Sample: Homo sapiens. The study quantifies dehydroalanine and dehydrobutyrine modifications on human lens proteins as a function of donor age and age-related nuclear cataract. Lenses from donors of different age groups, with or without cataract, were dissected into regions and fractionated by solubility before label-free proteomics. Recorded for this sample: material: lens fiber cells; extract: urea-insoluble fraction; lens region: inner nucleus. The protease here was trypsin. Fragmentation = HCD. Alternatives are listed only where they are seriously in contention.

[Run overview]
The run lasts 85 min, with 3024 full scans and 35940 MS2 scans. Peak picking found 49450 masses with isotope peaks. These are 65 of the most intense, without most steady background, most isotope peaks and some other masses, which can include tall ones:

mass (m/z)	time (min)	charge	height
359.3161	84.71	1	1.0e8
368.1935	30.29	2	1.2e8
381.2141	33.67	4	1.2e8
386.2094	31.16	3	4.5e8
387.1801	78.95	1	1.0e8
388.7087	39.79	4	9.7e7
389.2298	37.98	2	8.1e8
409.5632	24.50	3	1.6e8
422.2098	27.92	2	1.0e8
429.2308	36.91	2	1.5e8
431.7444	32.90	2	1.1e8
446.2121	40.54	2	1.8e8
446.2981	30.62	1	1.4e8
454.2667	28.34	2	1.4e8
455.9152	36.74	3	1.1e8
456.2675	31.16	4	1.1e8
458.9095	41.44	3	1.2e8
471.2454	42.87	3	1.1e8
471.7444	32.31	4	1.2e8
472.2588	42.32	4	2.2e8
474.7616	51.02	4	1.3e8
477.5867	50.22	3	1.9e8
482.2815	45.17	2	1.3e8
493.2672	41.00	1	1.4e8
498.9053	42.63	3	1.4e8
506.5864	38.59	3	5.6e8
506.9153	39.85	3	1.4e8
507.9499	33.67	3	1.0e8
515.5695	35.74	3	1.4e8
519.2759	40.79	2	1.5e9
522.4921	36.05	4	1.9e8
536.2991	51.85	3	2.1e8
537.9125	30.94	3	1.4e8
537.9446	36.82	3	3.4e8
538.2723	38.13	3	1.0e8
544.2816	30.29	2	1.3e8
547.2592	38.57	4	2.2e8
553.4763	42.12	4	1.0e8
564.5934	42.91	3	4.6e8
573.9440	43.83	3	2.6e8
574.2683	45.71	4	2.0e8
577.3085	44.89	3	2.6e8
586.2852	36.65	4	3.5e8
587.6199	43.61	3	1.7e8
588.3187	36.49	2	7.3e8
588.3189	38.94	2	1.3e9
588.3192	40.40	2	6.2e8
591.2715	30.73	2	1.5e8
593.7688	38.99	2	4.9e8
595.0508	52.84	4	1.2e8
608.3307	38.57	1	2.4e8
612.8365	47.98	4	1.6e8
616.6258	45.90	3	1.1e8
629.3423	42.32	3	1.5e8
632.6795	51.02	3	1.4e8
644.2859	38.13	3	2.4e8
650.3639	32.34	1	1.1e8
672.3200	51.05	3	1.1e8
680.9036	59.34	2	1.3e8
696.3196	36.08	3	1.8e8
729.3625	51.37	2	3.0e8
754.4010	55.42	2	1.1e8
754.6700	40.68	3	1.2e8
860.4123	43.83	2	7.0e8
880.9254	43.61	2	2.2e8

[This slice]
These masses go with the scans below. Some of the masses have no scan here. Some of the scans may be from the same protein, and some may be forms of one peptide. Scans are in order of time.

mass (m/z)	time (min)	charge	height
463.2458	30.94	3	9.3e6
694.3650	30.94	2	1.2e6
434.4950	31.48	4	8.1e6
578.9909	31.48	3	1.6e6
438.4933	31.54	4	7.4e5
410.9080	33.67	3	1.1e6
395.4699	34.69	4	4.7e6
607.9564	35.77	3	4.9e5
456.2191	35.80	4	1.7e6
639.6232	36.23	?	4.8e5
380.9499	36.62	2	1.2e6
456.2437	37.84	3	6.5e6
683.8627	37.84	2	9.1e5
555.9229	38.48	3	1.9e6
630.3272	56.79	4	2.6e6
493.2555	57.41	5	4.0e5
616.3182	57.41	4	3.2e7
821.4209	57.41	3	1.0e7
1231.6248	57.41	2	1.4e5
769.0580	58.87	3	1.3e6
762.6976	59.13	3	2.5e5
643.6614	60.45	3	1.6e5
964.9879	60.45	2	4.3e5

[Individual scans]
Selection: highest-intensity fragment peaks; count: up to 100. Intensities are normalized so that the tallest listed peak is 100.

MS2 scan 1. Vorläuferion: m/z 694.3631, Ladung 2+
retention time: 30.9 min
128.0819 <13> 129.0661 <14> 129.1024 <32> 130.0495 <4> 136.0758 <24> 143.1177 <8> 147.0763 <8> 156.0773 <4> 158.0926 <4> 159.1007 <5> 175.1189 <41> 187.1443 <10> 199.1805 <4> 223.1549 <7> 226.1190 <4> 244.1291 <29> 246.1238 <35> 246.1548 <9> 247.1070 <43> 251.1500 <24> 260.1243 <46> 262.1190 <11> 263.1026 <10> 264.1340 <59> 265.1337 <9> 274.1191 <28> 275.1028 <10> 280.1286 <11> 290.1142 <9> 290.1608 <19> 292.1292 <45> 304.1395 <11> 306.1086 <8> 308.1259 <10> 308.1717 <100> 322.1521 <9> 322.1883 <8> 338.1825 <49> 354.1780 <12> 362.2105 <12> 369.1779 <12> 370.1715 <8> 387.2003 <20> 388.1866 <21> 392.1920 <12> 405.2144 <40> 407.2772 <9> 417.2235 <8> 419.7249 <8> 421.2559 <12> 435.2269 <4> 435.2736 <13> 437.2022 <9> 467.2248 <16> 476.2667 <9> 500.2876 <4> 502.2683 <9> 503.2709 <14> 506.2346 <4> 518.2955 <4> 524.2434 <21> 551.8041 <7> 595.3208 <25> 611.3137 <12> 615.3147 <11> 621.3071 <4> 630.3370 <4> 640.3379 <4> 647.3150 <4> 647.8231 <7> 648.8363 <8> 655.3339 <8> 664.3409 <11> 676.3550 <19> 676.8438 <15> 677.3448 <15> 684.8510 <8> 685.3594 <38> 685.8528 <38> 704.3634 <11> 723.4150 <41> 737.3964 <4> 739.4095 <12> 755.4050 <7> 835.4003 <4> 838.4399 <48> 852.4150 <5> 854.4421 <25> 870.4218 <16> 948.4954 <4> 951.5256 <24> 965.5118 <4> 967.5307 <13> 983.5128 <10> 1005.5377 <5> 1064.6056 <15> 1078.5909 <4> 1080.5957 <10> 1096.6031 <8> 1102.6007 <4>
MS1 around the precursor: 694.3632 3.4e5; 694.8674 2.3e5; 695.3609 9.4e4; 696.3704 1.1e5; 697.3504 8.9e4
ID: QYLLRPQEYR and a sodium ion in place of a proton (+21.982 Da), position not fixed by the fragments, probability 85%
Annotation:
175.12,y1 +R
338.18,y2 +Y
870.42,y6
983.51,y7 +L
1096.60,y8 +L
630.34,y9++ +Y
292.13,b2 +QY
405.21,b3 +L
518.30,b4 +L
158.09,y1-NH3
852.42,y6-H2O
965.51,y7-H2O
1078.59,y8-H2O
274.12,b2-H2O
275.10,b2-NH3
387.20,b3-H2O
388.19,b3-NH3
500.29,b4-H2O
264.13,a2
685.36,p-H2O++
685.85,p-NH3++
136.08,Y immonium

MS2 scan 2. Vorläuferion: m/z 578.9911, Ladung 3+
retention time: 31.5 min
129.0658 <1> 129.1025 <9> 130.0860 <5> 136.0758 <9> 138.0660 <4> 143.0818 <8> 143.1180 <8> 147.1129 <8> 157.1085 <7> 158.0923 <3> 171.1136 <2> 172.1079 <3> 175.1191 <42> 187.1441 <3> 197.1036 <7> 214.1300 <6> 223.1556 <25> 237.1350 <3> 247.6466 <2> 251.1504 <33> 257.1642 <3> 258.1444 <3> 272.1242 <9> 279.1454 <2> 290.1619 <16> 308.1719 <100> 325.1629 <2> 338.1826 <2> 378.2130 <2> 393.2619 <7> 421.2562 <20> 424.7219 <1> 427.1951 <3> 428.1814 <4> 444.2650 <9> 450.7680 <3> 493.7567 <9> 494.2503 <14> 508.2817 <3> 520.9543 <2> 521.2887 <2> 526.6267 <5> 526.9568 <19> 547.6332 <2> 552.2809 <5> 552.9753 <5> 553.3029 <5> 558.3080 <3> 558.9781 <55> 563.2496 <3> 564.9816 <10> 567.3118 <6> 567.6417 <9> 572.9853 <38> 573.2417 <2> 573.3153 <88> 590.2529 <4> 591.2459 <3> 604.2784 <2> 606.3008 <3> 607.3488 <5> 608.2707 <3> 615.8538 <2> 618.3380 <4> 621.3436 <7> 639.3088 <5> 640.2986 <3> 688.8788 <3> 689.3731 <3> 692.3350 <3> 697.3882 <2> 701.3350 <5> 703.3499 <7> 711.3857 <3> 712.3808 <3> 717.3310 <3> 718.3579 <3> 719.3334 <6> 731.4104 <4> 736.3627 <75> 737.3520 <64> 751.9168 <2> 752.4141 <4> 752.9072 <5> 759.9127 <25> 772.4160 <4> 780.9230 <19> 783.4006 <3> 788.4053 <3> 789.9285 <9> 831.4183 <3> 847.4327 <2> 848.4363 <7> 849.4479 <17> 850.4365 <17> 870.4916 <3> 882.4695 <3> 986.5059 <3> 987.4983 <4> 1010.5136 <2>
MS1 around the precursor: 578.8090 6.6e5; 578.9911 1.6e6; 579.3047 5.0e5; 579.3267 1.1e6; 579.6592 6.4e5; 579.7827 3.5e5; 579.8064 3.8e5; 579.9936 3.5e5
ID: GRQYLLRPQEYRR, probability 99%
Annotation:
175.12,y1 +R
247.65,y3++ +YR
848.44,y6 +PQE
424.72,y6++
615.85,y9++ +LLR
697.39,y10++ +Y
214.13,b2 +GR
618.34,b5 +QYL
444.27,b7++ +LR
621.34,b10++ +PQE
780.92,b12++ +YR
157.11,y1-H2O
158.09,y1-NH3
606.30,y4-NH3
831.42,y6-NH3
607.35,y9-NH3++
688.88,y10-NH3++
752.41,y11-H2O++
752.91,y11-NH3++
197.10,b2-NH3
325.16,b3-NH3
870.49,b7-NH3
772.42,b12-NH3++
572.99,p-H2O+++
573.32,p-NH3+++
136.08,Y immonium
Likely interfering peptide: AVHLPSGGQYK, 2+, precursor 578.81. Ions: y1 147.11, b2 171.11, b3 308.17, b4 421.26, y5 552.28, y6 639.31, y7 736.36, y8 849.45, y9 986.51

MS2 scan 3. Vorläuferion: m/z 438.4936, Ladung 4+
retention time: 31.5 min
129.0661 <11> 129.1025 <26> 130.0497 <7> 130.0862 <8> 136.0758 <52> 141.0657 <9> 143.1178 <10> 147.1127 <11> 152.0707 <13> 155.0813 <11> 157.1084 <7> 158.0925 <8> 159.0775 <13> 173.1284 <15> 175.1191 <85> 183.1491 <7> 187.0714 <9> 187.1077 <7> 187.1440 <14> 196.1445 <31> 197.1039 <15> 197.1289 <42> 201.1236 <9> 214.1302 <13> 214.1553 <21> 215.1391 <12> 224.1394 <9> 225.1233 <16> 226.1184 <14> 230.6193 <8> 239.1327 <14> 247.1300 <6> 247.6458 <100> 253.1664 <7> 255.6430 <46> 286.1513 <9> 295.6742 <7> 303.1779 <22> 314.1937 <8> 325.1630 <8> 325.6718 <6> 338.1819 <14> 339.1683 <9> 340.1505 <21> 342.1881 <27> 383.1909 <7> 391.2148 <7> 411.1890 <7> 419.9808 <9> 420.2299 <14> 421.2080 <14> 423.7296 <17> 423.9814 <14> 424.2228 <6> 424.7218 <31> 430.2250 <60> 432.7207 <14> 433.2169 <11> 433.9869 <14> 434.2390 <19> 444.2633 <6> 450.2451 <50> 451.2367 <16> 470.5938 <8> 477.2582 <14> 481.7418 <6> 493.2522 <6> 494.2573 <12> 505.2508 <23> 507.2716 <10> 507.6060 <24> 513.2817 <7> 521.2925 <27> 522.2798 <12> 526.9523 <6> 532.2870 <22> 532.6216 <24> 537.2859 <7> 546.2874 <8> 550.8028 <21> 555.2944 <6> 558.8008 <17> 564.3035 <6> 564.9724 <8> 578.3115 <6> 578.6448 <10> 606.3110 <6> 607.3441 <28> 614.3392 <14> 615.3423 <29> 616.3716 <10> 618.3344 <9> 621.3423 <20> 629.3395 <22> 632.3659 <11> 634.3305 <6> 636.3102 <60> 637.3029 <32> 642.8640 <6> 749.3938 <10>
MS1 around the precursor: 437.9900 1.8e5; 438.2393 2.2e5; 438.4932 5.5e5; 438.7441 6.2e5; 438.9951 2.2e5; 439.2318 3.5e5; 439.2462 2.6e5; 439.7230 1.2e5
Relative to scan 2, the neutral mass is about 15.99 Da heavier. The peaks in common include scan 2's b2, b5, b7++, y1 and y3++. Shifted by that mass, divided by the ion's charge: scan 2's b10++ to 629.34, y6++ to 432.72.
ID: GRQYLLRP[Oxidation]QEYRR, probability 70%
Annotation:
175.12,y1 +R
247.65,y3++ +YR
432.72,y6++ +P[Oxidation]QE
470.59,y10+++
513.28,y11+++ +Q
214.13,b2 +GR
342.19,b3 +Q
505.25,b4 +Y
618.33,b5 +L
444.26,b7++ +LR
629.34,b10++ +P[Oxidation]QE
157.11,y1-H2O
158.09,y1-NH3
477.26,y3-NH3
239.13,y3-NH3++
558.80,y8-NH3++
615.34,y9-NH3++
197.10,b2-NH3
325.16,b3-NH3
314.19,a3
433.99,p-H2O++++
434.24,p-NH3++++
136.08,Y immonium

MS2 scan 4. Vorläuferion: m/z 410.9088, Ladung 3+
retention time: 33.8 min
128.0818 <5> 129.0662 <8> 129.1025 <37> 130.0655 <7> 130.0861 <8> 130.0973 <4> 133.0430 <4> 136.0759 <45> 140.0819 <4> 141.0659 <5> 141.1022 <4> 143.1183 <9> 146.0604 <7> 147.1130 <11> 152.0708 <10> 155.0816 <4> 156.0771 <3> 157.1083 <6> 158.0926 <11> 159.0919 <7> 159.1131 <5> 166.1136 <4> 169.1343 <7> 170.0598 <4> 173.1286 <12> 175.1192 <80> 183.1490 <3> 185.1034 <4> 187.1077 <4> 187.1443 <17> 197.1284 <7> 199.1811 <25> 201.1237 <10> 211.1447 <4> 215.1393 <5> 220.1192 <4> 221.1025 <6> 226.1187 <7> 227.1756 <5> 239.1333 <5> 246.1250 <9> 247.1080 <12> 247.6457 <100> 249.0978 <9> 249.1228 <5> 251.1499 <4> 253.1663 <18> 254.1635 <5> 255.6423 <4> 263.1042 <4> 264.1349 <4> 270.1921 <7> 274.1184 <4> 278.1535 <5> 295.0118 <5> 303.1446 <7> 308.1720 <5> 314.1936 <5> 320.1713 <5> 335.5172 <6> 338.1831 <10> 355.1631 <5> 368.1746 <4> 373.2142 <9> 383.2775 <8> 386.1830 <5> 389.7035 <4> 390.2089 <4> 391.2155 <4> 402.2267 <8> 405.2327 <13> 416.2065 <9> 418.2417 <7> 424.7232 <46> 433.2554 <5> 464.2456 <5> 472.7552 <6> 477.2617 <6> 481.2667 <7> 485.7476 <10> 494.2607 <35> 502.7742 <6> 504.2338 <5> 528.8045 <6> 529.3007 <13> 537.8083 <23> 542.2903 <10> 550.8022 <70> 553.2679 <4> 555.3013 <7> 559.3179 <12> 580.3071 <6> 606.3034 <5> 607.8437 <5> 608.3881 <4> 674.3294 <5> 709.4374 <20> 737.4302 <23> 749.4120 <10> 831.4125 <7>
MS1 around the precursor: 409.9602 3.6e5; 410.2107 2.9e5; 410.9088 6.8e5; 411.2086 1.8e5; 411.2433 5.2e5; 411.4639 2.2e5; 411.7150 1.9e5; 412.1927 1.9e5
Relative to scan 2, the neutral mass is about 504.25 Da lighter. Shared peaks include scan 2's y1, y3++ and y6++. Moved by the same mass, divided by the ion's charge: scan 2's b12++ to 528.80 (b8++ here).
ID: LLRPQEYRR, probability 99%
Annotation:
175.12,y1 +R
166.11,y2++ +R
247.65,y3++ +Y
424.72,y6++ +PQE
502.77,y7++ +R
335.52,y7+++
559.32,y8++ +L
373.21,y8+++
227.18,b2 +LL
383.28,b3 +R
608.39,b5 +PQ
737.43,b6 +E
528.80,b8++ +YR
157.11,y1-H2O
158.09,y1-NH3
314.19,y2-NH3
477.26,y3-NH3
239.13,y3-NH3++
606.30,y4-NH3
831.41,y6-NH3
416.21,y6-NH3++
494.26,y7-NH3++
550.80,y8-NH3++
199.18,a2
709.44,a6
405.23,p-NH3+++
226.12,int. PQ
254.16,int. RP
270.19,int. LR
320.17,int. YR
355.16,int. PQE
674.33,int. PQEYR
136.08,Y immonium

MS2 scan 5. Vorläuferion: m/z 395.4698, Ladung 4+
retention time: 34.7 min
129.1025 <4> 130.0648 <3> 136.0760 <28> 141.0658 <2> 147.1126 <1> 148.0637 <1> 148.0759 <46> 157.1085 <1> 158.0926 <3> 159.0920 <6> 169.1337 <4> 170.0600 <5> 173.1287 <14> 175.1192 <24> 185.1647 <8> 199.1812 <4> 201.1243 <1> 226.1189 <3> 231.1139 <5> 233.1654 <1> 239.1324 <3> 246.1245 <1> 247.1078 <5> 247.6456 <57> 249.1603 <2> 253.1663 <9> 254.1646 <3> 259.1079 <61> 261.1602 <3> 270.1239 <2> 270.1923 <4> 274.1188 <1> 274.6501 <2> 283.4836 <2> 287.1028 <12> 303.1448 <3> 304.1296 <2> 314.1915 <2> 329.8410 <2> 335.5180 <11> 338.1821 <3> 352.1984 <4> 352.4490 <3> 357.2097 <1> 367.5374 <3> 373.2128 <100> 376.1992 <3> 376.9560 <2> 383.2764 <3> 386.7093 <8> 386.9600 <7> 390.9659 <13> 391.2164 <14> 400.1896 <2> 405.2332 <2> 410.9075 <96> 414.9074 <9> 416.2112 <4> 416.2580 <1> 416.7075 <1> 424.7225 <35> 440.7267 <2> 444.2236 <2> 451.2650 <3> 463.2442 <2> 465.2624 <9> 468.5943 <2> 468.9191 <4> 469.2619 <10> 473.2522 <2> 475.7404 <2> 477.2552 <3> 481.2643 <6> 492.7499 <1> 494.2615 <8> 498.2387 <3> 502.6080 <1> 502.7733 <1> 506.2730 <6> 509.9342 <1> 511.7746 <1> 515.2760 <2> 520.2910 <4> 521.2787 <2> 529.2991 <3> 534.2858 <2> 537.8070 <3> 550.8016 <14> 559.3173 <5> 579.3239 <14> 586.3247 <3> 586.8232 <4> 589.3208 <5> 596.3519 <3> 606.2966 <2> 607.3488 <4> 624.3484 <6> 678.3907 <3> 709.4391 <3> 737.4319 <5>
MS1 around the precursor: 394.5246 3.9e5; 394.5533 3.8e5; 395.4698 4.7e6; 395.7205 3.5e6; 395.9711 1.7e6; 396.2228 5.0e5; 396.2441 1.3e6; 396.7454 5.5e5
Compared with scan 2, this peptide measures about 156.10 Da lighter. Shared peaks include scan 2's y1, y3++ and y6++.
ID: [Carbamidomethyl]-QYLLRPQEYRR, probability 75%
Annotation:
175.12,y1 +R
247.65,y3++ +YR
376.20,y5++ +QE
424.72,y6++ +P
283.48,y6+++
502.77,y7++ +R
335.52,y7+++
559.32,y8++ +L
373.21,y8+++
410.91,y9+++ +L
465.26,y10+++ +Y
468.92,b10+++
157.11,y1-H2O
314.19,y2-NH3
477.26,y3-NH3
239.13,y3-NH3++
606.30,y4-NH3
416.21,y6-NH3++
494.26,y7-NH3++
550.80,y8-NH3++
607.35,y9-NH3++
444.22,b3-H2O
357.21,b5-H2O++
534.29,b8-H2O++
158.09,a1
390.97,p-H2O++++
391.22,p-NH3++++
226.12,int. PQ
270.19,int. LR
383.28,int. LLR
136.08,Y immonium

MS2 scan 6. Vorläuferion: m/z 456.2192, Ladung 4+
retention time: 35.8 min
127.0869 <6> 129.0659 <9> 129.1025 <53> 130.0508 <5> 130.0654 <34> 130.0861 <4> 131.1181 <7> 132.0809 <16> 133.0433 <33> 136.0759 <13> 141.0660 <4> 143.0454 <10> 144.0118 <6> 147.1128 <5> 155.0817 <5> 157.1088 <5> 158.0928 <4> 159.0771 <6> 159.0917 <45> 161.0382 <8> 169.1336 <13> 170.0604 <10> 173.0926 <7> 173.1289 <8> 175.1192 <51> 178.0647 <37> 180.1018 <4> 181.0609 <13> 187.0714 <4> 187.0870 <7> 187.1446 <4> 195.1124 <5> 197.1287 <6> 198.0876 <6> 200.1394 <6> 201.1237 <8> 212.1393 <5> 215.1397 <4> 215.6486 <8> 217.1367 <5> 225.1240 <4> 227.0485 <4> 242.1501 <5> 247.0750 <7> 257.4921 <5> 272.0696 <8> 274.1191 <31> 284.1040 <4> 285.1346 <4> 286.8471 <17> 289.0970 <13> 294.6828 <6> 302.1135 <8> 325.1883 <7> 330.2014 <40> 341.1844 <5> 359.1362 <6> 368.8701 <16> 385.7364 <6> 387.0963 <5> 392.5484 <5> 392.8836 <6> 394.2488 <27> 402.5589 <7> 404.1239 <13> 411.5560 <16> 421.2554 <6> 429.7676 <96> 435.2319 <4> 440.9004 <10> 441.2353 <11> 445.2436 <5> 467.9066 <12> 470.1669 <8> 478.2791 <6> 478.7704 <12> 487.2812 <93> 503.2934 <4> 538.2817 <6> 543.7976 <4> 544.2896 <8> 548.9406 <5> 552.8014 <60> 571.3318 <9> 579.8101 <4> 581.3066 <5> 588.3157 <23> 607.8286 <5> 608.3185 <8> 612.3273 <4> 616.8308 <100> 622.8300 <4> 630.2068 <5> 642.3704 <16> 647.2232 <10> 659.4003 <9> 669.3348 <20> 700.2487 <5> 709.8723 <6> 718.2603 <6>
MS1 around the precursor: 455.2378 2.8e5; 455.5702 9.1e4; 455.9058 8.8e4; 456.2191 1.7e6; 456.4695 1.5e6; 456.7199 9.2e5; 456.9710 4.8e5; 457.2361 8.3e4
ID: C[Carbamidomethyl]QDWGAMDAKAGSLRR, probability 99%
Annotation:
175.12,y1 +R
294.68,y5++
659.40,y6 +A
330.20,y6++
394.25,y7++ +K
429.77,y8++ +A
286.85,y8+++
487.28,y9++ +D
325.19,y9+++
552.80,y10++ +M
368.87,y10+++
588.32,y11++ +A
392.55,y11+++
616.83,y12++ +G
411.56,y12+++
709.87,y13++ +W
289.10,b2 +C[Carbamidomethyl]Q
404.12,b3 +D
647.22,b5 +WG
718.26,b6 +A
157.11,y1-H2O
158.09,y1-NH3
571.33,y5-NH3
642.37,y6-NH3
385.74,y7-NH3++
421.26,y8-NH3++
478.28,y9-H2O++
478.77,y9-NH3++
543.80,y10-H2O++
544.29,y10-NH3++
579.81,y11-NH3++
607.83,y12-H2O++
608.32,y12-NH3++
272.07,b2-NH3
387.10,b3-NH3
700.25,b6-H2O
133.04,a1
129.07,int. GA
159.08,int. DA-CO
173.13,int. SL-CO
187.07,int. DA
200.14,int. AK
201.12,int. SL
247.08,int. MD
274.12,int. DW-CO
302.11,int. DW
359.14,int. DWG
159.09,W immonium
392.88,y11+++ isotope

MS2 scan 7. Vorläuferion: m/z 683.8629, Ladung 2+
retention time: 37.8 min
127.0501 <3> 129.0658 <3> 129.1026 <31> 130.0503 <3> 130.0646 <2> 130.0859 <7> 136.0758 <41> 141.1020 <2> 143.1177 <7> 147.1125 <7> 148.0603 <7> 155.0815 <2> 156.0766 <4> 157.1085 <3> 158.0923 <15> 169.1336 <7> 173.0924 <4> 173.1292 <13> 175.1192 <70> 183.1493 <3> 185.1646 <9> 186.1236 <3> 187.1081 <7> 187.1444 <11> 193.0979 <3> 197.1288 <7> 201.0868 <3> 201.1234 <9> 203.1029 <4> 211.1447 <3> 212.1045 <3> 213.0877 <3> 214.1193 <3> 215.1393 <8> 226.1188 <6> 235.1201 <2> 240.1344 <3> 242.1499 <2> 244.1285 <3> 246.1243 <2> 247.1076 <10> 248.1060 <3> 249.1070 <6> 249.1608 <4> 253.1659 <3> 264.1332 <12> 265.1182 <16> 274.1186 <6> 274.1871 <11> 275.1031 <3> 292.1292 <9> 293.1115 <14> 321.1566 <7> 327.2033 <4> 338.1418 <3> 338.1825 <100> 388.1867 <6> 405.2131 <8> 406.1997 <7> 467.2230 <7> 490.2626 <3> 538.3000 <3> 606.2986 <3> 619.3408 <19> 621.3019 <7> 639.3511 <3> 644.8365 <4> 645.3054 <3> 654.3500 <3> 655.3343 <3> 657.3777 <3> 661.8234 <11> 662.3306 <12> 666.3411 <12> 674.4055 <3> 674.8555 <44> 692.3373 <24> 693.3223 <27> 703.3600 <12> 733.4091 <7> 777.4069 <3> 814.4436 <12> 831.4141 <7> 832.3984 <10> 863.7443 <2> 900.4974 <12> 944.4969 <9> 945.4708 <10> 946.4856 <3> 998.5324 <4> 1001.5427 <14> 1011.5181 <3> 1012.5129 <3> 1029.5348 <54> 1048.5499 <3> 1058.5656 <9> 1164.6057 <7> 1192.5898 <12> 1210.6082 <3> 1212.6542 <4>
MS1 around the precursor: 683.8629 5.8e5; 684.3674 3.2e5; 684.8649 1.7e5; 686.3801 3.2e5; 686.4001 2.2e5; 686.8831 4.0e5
Compared with scan 1, the neutral mass is about 21.00 Da lighter. Shared peaks include that scan's b2, b3, y1 and y2.
ID: QYLLRPQ[Deamidated]EYR, probability 98%
Annotation:
175.12,y1 +R
338.18,y2 +Y
467.22,y3 +E
693.32,y5 +PQ[Deamidated]
538.30,y8++ +LLR
292.13,b2 +QY
405.21,b3 +L
674.41,b5 +LR
900.50,b7 +PQ[Deamidated]
1029.53,b8 +E
1192.59,b9 +Y
157.11,y1-H2O
158.09,y1-NH3
321.16,y2-NH3
831.41,y6-H2O
832.40,y6-NH3
944.50,y7-H2O
945.47,y7-NH3
1058.57,y8-NH3
274.12,b2-H2O
275.10,b2-NH3
388.19,b3-NH3
657.38,b5-NH3
1011.52,b8-H2O
1012.51,b8-NH3
264.13,a2
1001.54,a8
1164.61,a9
674.86,p-H2O++
265.12,int. EY-CO
293.11,int. EY
136.08,Y immonium

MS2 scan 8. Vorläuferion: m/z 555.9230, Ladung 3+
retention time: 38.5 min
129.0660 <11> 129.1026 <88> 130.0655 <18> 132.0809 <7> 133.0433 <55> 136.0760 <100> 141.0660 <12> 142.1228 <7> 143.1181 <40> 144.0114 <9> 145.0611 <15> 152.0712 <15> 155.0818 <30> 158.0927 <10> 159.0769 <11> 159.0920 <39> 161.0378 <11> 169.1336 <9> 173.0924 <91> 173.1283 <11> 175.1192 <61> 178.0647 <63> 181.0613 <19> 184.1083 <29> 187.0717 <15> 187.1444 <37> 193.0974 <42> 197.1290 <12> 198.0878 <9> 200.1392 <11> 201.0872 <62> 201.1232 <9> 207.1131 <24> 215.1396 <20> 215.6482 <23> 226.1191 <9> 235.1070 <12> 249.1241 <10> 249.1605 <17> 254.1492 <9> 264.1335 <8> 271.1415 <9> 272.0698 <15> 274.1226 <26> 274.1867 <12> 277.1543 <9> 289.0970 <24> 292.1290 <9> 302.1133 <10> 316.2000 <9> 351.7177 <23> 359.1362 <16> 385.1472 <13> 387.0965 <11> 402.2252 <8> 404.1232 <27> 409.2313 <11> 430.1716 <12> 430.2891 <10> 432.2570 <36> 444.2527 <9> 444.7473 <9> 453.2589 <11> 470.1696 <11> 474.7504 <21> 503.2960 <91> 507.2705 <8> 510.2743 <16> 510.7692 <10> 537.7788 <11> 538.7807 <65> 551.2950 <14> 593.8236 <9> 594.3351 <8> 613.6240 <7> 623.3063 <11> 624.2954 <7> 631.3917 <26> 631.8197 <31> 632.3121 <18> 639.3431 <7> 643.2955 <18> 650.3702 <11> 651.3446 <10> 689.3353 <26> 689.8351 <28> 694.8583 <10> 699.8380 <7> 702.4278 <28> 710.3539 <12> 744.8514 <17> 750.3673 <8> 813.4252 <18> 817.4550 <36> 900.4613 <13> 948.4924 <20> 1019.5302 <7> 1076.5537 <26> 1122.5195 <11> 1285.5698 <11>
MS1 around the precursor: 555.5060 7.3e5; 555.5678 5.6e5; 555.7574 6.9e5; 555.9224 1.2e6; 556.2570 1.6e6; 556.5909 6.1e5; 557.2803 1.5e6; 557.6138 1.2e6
Relative to scan 6, this peptide measures about 156.10 Da lighter. Recurring here: that scan's b2, b3 and y1. Moved by the same mass, divided by the ion's charge: scan 6's y6 to 503.30 (y5 here), y7++ to 316.20 (y6++ here), y8++ to 351.72 (y7++ here), y9++ to 409.23 (y8++ here), y10++ to 474.75 (y9++ here).
ID: C[Carbamidomethyl]QDWGAMDAKAGSLR, probability 99%
Annotation:
175.12,y1 +R
432.26,y4 +GSL
503.30,y5 +A
631.39,y6 +K
316.20,y6++
702.43,y7 +A
351.72,y7++
817.46,y8 +D
409.23,y8++
948.49,y9 +M
474.75,y9++
1019.53,y10 +A
510.27,y10++
1076.55,y11 +G
538.78,y11++
631.82,y12++ +W
689.34,y13++ +D
289.10,b2 +C[Carbamidomethyl]Q
404.12,b3 +D
158.09,y1-NH3
623.31,y12-NH3++
744.85,y14-NH3++
272.07,b2-NH3
387.10,b3-NH3
133.04,a1
359.14,int. DWG
430.17,int. QDW
159.09,W immonium
689.84,y13++ isotope

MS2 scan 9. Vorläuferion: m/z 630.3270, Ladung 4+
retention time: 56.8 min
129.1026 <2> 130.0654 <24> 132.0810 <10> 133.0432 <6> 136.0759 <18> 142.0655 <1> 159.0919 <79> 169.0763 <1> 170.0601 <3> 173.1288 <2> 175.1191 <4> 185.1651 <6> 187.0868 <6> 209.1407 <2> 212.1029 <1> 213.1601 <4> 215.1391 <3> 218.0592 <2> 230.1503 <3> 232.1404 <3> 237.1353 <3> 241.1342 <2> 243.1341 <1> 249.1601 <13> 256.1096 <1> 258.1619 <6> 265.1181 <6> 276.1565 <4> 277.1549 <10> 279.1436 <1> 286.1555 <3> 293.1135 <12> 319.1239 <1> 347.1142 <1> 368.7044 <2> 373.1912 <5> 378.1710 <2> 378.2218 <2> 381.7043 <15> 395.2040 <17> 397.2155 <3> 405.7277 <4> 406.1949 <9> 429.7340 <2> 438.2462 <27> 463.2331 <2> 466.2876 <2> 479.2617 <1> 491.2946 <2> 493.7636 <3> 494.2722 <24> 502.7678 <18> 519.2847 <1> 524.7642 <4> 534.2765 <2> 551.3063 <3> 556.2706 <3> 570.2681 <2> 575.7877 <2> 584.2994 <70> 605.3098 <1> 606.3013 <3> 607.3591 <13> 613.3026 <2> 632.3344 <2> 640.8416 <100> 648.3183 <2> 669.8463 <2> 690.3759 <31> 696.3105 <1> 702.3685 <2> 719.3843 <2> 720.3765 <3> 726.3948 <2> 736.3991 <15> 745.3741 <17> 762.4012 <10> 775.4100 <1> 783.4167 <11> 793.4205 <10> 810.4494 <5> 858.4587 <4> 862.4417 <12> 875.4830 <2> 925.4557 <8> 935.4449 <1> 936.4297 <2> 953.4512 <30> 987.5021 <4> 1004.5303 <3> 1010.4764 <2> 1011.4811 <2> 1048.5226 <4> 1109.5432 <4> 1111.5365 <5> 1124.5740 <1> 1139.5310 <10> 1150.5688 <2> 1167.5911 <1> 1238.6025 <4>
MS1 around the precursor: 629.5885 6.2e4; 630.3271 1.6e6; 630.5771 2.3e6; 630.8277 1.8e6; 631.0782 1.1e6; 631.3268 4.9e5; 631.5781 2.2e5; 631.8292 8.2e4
ID: [Carbamidomethyl]-SLHVLEGC[Carbamidomethyl]WVLYELPNYRGR, probability 65%; or SLH[Carbamidomethyl]VLEGC[Carbamidomethyl]WVLYELPNYRGR, probability 10%
The site of the modification is ambiguous.
Annotation for the leading candidate:
175.12,y1 +R
232.14,y2 +G
551.31,y4 +YR
276.16,y4++
762.40,y6 +PN
381.70,y6++
875.48,y7 +L
438.25,y7++
1004.53,y8 +E
502.77,y8++
1167.59,y9 +Y
584.30,y9++
640.84,y10++ +L
690.38,y11++ +V
783.42,y12++ +W
395.20,b3 +[Carbamidomethyl]-SLH
494.27,b4 +V
607.36,b5 +L
736.40,b6 +E
368.70,b6++
793.42,b7 +G
397.22,b7++
953.45,b8 +C[Carbamidomethyl]
1139.53,b9 +W
570.27,b9++
1238.60,b10 +V
534.28,y4-NH3
648.32,y5-NH3
745.37,y6-NH3
373.19,y6-NH3++
858.46,y7-NH3
429.73,y7-NH3++
987.50,y8-NH3
493.76,y8-H2O++
1150.57,y9-NH3
575.79,y9-NH3++
632.33,y10-NH3++
775.41,b7-H2O
935.44,b8-H2O
230.15,a2
925.46,a8
1111.54,a9
185.17,int. VL-CO
209.14,int. HV-CO
212.10,int. PN
213.16,int. VL
215.14,int. LE-CO
218.06,int. GC[Carbamidomethyl]
237.14,int. HV
243.13,int. LE
249.16,int. LY-CO
258.16,int. WV-CO
265.12,int. YE-CO
277.15,int. LY
286.16,int. WV
293.11,int. YE
406.19,int. LYE
479.26,int. HVLE
519.28,int. LYEL
133.04,C(cam) immonium
136.08,Y immonium
159.09,W immonium

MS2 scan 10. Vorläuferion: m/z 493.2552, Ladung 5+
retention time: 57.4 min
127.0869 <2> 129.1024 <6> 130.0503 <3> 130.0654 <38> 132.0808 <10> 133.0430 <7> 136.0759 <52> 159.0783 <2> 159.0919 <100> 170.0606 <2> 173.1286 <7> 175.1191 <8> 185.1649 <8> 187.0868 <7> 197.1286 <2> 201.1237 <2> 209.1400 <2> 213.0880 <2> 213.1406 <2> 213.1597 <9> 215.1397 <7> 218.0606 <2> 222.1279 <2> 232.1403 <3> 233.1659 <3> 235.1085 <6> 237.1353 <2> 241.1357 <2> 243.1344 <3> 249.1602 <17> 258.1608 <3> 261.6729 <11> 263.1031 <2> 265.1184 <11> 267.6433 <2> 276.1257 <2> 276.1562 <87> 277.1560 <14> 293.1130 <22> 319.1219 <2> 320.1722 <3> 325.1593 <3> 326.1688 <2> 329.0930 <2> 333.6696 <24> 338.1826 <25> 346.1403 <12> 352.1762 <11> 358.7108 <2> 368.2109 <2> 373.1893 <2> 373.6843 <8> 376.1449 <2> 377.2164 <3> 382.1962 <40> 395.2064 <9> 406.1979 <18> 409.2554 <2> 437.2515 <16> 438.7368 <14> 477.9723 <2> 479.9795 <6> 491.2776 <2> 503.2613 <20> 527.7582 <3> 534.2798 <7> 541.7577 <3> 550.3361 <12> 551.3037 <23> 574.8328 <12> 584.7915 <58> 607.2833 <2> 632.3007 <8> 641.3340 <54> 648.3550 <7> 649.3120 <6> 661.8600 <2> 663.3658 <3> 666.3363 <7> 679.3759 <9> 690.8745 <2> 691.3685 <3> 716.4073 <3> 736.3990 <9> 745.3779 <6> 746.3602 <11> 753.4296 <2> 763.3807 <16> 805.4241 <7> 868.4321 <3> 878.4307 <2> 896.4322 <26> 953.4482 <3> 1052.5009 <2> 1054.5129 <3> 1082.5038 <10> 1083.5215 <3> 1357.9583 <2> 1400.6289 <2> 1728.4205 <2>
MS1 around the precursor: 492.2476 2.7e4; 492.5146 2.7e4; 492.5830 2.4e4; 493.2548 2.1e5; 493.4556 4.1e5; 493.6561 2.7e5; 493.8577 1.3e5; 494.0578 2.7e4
ID: SLHVLEGC[Carbamidomethyl]WVLYELPN[Deamidated]YRGR, probability 99%
Annotation:
175.12,y1 +R
232.14,y2 +G
551.30,y4 +YR
276.16,y4++
666.34,y5 +N[Deamidated]
333.67,y5++
763.38,y6 +P
382.20,y6++
438.74,y7++ +L
503.26,y8++ +E
584.79,y9++ +Y
641.33,y10++ +L
690.87,y11++ +V
201.12,b2 +SL
338.18,b3 +H
437.25,b4 +V
550.34,b5 +L
679.38,b6 +E
736.40,b7 +G
896.43,b8 +C[Carbamidomethyl]
1082.50,b9 +W
541.76,b9++
534.28,y4-NH3
267.64,y4-NH3++
649.31,y5-NH3
325.16,y5-NH3++
746.36,y6-NH3
373.68,y6-NH3++
1054.51,y17-NH3++
320.17,b3-H2O
173.13,a2
409.26,a4
868.43,a8
185.16,int. VL-CO
209.14,int. HV-CO
213.09,int. PN[Deamidated]
213.16,int. VL
215.14,int. LE-CO
218.06,int. GC[Carbamidomethyl]
237.14,int. HV
243.13,int. LE
249.16,int. LY-CO
265.12,int. YE-CO
277.16,int. LY
293.11,int. YE
326.17,int. LPN[Deamidated]
406.20,int. LYE
133.04,C(cam) immonium
136.08,Y immonium
159.09,W immonium

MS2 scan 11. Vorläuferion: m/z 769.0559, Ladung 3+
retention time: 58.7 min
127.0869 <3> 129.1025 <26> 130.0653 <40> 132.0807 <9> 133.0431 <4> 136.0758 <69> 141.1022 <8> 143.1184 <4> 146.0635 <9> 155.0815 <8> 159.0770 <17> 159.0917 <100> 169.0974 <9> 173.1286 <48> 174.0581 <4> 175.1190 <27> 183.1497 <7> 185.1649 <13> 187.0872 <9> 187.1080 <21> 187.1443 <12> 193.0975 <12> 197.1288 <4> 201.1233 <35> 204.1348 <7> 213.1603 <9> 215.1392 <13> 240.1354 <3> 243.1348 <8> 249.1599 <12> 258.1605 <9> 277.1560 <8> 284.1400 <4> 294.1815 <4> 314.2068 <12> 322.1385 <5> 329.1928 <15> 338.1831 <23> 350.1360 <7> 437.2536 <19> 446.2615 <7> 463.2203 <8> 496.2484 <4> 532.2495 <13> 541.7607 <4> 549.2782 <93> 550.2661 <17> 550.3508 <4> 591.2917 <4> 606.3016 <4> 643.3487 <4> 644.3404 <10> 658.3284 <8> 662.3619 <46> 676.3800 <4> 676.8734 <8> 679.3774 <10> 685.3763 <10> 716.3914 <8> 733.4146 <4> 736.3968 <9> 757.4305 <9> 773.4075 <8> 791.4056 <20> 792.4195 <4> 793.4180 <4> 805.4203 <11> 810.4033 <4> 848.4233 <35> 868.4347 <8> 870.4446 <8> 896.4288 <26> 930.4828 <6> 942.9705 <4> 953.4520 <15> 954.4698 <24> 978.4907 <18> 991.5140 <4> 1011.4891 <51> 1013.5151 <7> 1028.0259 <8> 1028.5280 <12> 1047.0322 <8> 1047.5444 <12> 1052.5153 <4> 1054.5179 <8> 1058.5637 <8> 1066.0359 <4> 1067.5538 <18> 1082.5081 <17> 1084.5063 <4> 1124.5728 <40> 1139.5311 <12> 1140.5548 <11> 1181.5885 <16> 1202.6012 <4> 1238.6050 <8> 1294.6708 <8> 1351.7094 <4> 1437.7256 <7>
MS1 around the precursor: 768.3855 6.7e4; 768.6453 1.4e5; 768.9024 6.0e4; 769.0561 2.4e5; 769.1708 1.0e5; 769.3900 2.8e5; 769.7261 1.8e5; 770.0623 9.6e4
Against scan 10, the neutral mass is about 157.09 Da lighter. The peaks in common include scan 10's b3, b4, b6, b7, b8, b9, b9++ and y1.
ID: SLHVLEGC[Carbamidomethyl]WVLYE[Carbamidomethyl]LPNYR, probability 70%
Annotation:
175.12,y1 +R
549.28,y4 +PNY
662.36,y5 +L
848.42,y6 +E[Carbamidomethyl]
1011.49,y7 +Y
1124.57,y8 +L
201.12,b2 +SL
338.18,b3 +H
437.25,b4 +V
679.38,b6 +LE
736.40,b7 +G
896.43,b8 +C[Carbamidomethyl]
1082.51,b9 +W
541.76,b9++
591.29,b10++ +V
1294.67,b11 +L
532.25,y4-NH3
173.13,a2
868.43,a8
1054.52,a9
185.16,int. VL-CO
213.16,int. VL
215.14,int. LE-CO
243.13,int. LE
249.16,int. LY-CO
277.16,int. LY
322.14,int. YE[Carbamidomethyl]-CO
350.14,int. YE[Carbamidomethyl]
463.22,int. LYE[Carbamidomethyl]
133.04,C(cam) immonium
136.08,Y immonium
159.09,W immonium

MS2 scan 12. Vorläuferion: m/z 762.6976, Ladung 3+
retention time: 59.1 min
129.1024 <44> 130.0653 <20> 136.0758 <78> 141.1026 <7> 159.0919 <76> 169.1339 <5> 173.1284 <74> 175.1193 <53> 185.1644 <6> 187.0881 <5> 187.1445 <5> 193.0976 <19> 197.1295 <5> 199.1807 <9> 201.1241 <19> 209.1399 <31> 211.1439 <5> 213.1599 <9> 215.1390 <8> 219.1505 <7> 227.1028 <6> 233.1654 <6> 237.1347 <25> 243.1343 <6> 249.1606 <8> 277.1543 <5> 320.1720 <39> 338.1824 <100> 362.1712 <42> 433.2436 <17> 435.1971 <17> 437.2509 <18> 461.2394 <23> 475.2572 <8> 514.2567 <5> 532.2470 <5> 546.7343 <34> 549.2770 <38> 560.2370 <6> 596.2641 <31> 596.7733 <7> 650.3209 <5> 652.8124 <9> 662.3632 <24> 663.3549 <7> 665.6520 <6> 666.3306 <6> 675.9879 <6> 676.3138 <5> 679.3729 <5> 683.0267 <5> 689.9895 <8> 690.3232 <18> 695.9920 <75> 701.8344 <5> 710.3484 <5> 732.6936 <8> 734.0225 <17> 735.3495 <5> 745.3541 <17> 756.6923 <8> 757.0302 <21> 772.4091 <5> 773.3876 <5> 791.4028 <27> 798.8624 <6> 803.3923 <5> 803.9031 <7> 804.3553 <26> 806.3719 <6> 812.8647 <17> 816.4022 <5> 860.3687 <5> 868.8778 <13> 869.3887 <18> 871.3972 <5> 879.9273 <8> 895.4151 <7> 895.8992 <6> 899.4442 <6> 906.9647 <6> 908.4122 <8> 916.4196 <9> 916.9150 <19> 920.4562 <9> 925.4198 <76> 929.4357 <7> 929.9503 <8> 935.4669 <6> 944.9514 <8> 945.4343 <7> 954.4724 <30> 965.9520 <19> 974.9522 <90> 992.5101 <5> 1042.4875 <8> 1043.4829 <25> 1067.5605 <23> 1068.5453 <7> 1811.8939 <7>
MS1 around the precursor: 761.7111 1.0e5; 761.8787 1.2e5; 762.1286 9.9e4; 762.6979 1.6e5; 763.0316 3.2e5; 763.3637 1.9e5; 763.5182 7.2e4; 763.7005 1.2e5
ID: unidentified

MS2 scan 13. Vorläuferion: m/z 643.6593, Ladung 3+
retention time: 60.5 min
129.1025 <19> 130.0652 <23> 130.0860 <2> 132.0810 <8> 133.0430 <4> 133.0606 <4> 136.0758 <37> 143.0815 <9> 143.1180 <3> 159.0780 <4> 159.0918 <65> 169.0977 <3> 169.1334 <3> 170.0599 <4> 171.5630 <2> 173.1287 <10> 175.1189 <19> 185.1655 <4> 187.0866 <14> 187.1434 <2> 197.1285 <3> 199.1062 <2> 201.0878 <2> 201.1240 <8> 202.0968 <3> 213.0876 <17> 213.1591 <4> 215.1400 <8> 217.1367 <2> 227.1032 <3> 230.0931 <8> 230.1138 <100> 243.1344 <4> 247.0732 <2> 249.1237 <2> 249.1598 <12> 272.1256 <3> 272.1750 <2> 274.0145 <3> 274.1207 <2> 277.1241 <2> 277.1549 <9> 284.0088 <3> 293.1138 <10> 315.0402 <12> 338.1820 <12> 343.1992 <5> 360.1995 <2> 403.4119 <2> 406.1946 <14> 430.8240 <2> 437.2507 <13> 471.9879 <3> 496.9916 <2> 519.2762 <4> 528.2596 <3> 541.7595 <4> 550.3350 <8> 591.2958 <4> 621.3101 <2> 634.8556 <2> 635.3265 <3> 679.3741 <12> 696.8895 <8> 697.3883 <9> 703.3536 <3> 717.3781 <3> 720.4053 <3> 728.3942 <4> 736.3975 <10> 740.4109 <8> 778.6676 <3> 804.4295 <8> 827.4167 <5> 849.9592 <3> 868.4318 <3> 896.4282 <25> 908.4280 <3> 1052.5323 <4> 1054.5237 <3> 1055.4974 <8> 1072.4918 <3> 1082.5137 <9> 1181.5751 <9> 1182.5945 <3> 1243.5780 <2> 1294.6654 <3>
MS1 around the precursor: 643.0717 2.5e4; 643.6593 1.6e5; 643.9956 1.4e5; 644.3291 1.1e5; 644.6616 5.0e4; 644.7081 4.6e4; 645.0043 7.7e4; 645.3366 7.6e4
Against scan 10, the neutral mass is about 533.28 Da lighter. The peaks in common include scan 10's b3, b4, b5, b6, b7, b8, b9 and b9++.
ID: SLHVLEGC[Carbamidomethyl]WVLYELPN, probability 99%
Annotation:
133.06,y1 +N
230.11,y2 +P
343.20,y3 +L
201.12,b2 +SL
338.18,b3 +H
437.25,b4 +V
550.34,b5 +L
679.37,b6 +E
736.40,b7 +G
896.43,b8 +C[Carbamidomethyl]
1082.51,b9 +W
541.76,b9++
1181.58,b10 +V
591.30,b10++
1294.67,b11 +L
213.09,y2-NH3
173.13,a2
868.43,a8
185.17,int. VL-CO
213.16,int. VL
215.14,int. LE-CO
243.13,int. LE
249.16,int. LY-CO
277.15,int. LY
293.11,int. YE
406.19,int. LYE
133.04,C(cam) immonium
136.08,Y immonium
159.09,W immonium

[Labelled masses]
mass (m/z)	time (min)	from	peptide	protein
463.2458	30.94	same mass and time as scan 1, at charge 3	QYLLRPQEYR, carrying a sodium ion in place of a proton (+21.982 Da) at an undetermined site	CRYGC
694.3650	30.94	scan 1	QYLLRPQEYR with a sodium ion in place of a proton (+21.982 Da) (unlocalised)	CRYGC
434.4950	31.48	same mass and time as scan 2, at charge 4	GRQYLLRPQEYRR	CRYGC
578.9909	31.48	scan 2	GRQYLLRPQEYRR	CRYGC
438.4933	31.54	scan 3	GRQYLLRP[Oxidation]QEYRR (uncertain)	CRYGC, if the peptide is right
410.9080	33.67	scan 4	LLRPQEYRR	CRYGC
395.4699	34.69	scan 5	[Carbamidomethyl]-QYLLRPQEYRR (uncertain)	CRYGC, if the peptide is right
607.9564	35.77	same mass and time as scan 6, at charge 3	C[Carbamidomethyl]QDWGAMDAKAGSLRR	CRYGC
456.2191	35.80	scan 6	C[Carbamidomethyl]QDWGAMDAKAGSLRR	CRYGC
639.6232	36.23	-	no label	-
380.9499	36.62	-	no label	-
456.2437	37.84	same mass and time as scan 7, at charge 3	QYLLRPQ[Deamidated]EYR	CRYGC
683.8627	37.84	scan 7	QYLLRPQ[Deamidated]EYR	CRYGC
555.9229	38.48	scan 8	C[Carbamidomethyl]QDWGAMDAKAGSLR	CRYGC
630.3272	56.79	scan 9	[Carbamidomethyl]-SLHVLEGC[Carbamidomethyl]WVLYELPNYRGR (uncertain)	CRYGC, if the peptide is right
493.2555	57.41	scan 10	SLHVLEGC[Carbamidomethyl]WVLYELPN[Deamidated]YRGR	CRYGC
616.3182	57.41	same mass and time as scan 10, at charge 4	SLHVLEGC[Carbamidomethyl]WVLYELPN[Deamidated]YRGR	CRYGC
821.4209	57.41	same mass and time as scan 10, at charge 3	SLHVLEGC[Carbamidomethyl]WVLYELPN[Deamidated]YRGR	CRYGC
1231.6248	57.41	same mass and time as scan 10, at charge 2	SLHVLEGC[Carbamidomethyl]WVLYELPN[Deamidated]YRGR	CRYGC
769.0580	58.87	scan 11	SLHVLEGC[Carbamidomethyl]WVLYE[Carbamidomethyl]LPNYR (uncertain)	CRYGC, if the peptide is right
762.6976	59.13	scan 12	no label	-
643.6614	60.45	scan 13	SLHVLEGC[Carbamidomethyl]WVLYELPN	CRYGC
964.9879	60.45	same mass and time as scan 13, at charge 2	SLHVLEGC[Carbamidomethyl]WVLYELPN	CRYGC

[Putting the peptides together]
- Scans 1, 2, 4, 6, 7, 8, 10 and 13: 7 peptides of Gamma-crystallin C (CRYGC, P07315). These scans cover residues 123-169 of its 174 residues. Scans 3, 5, 9 and 11 may belong here too.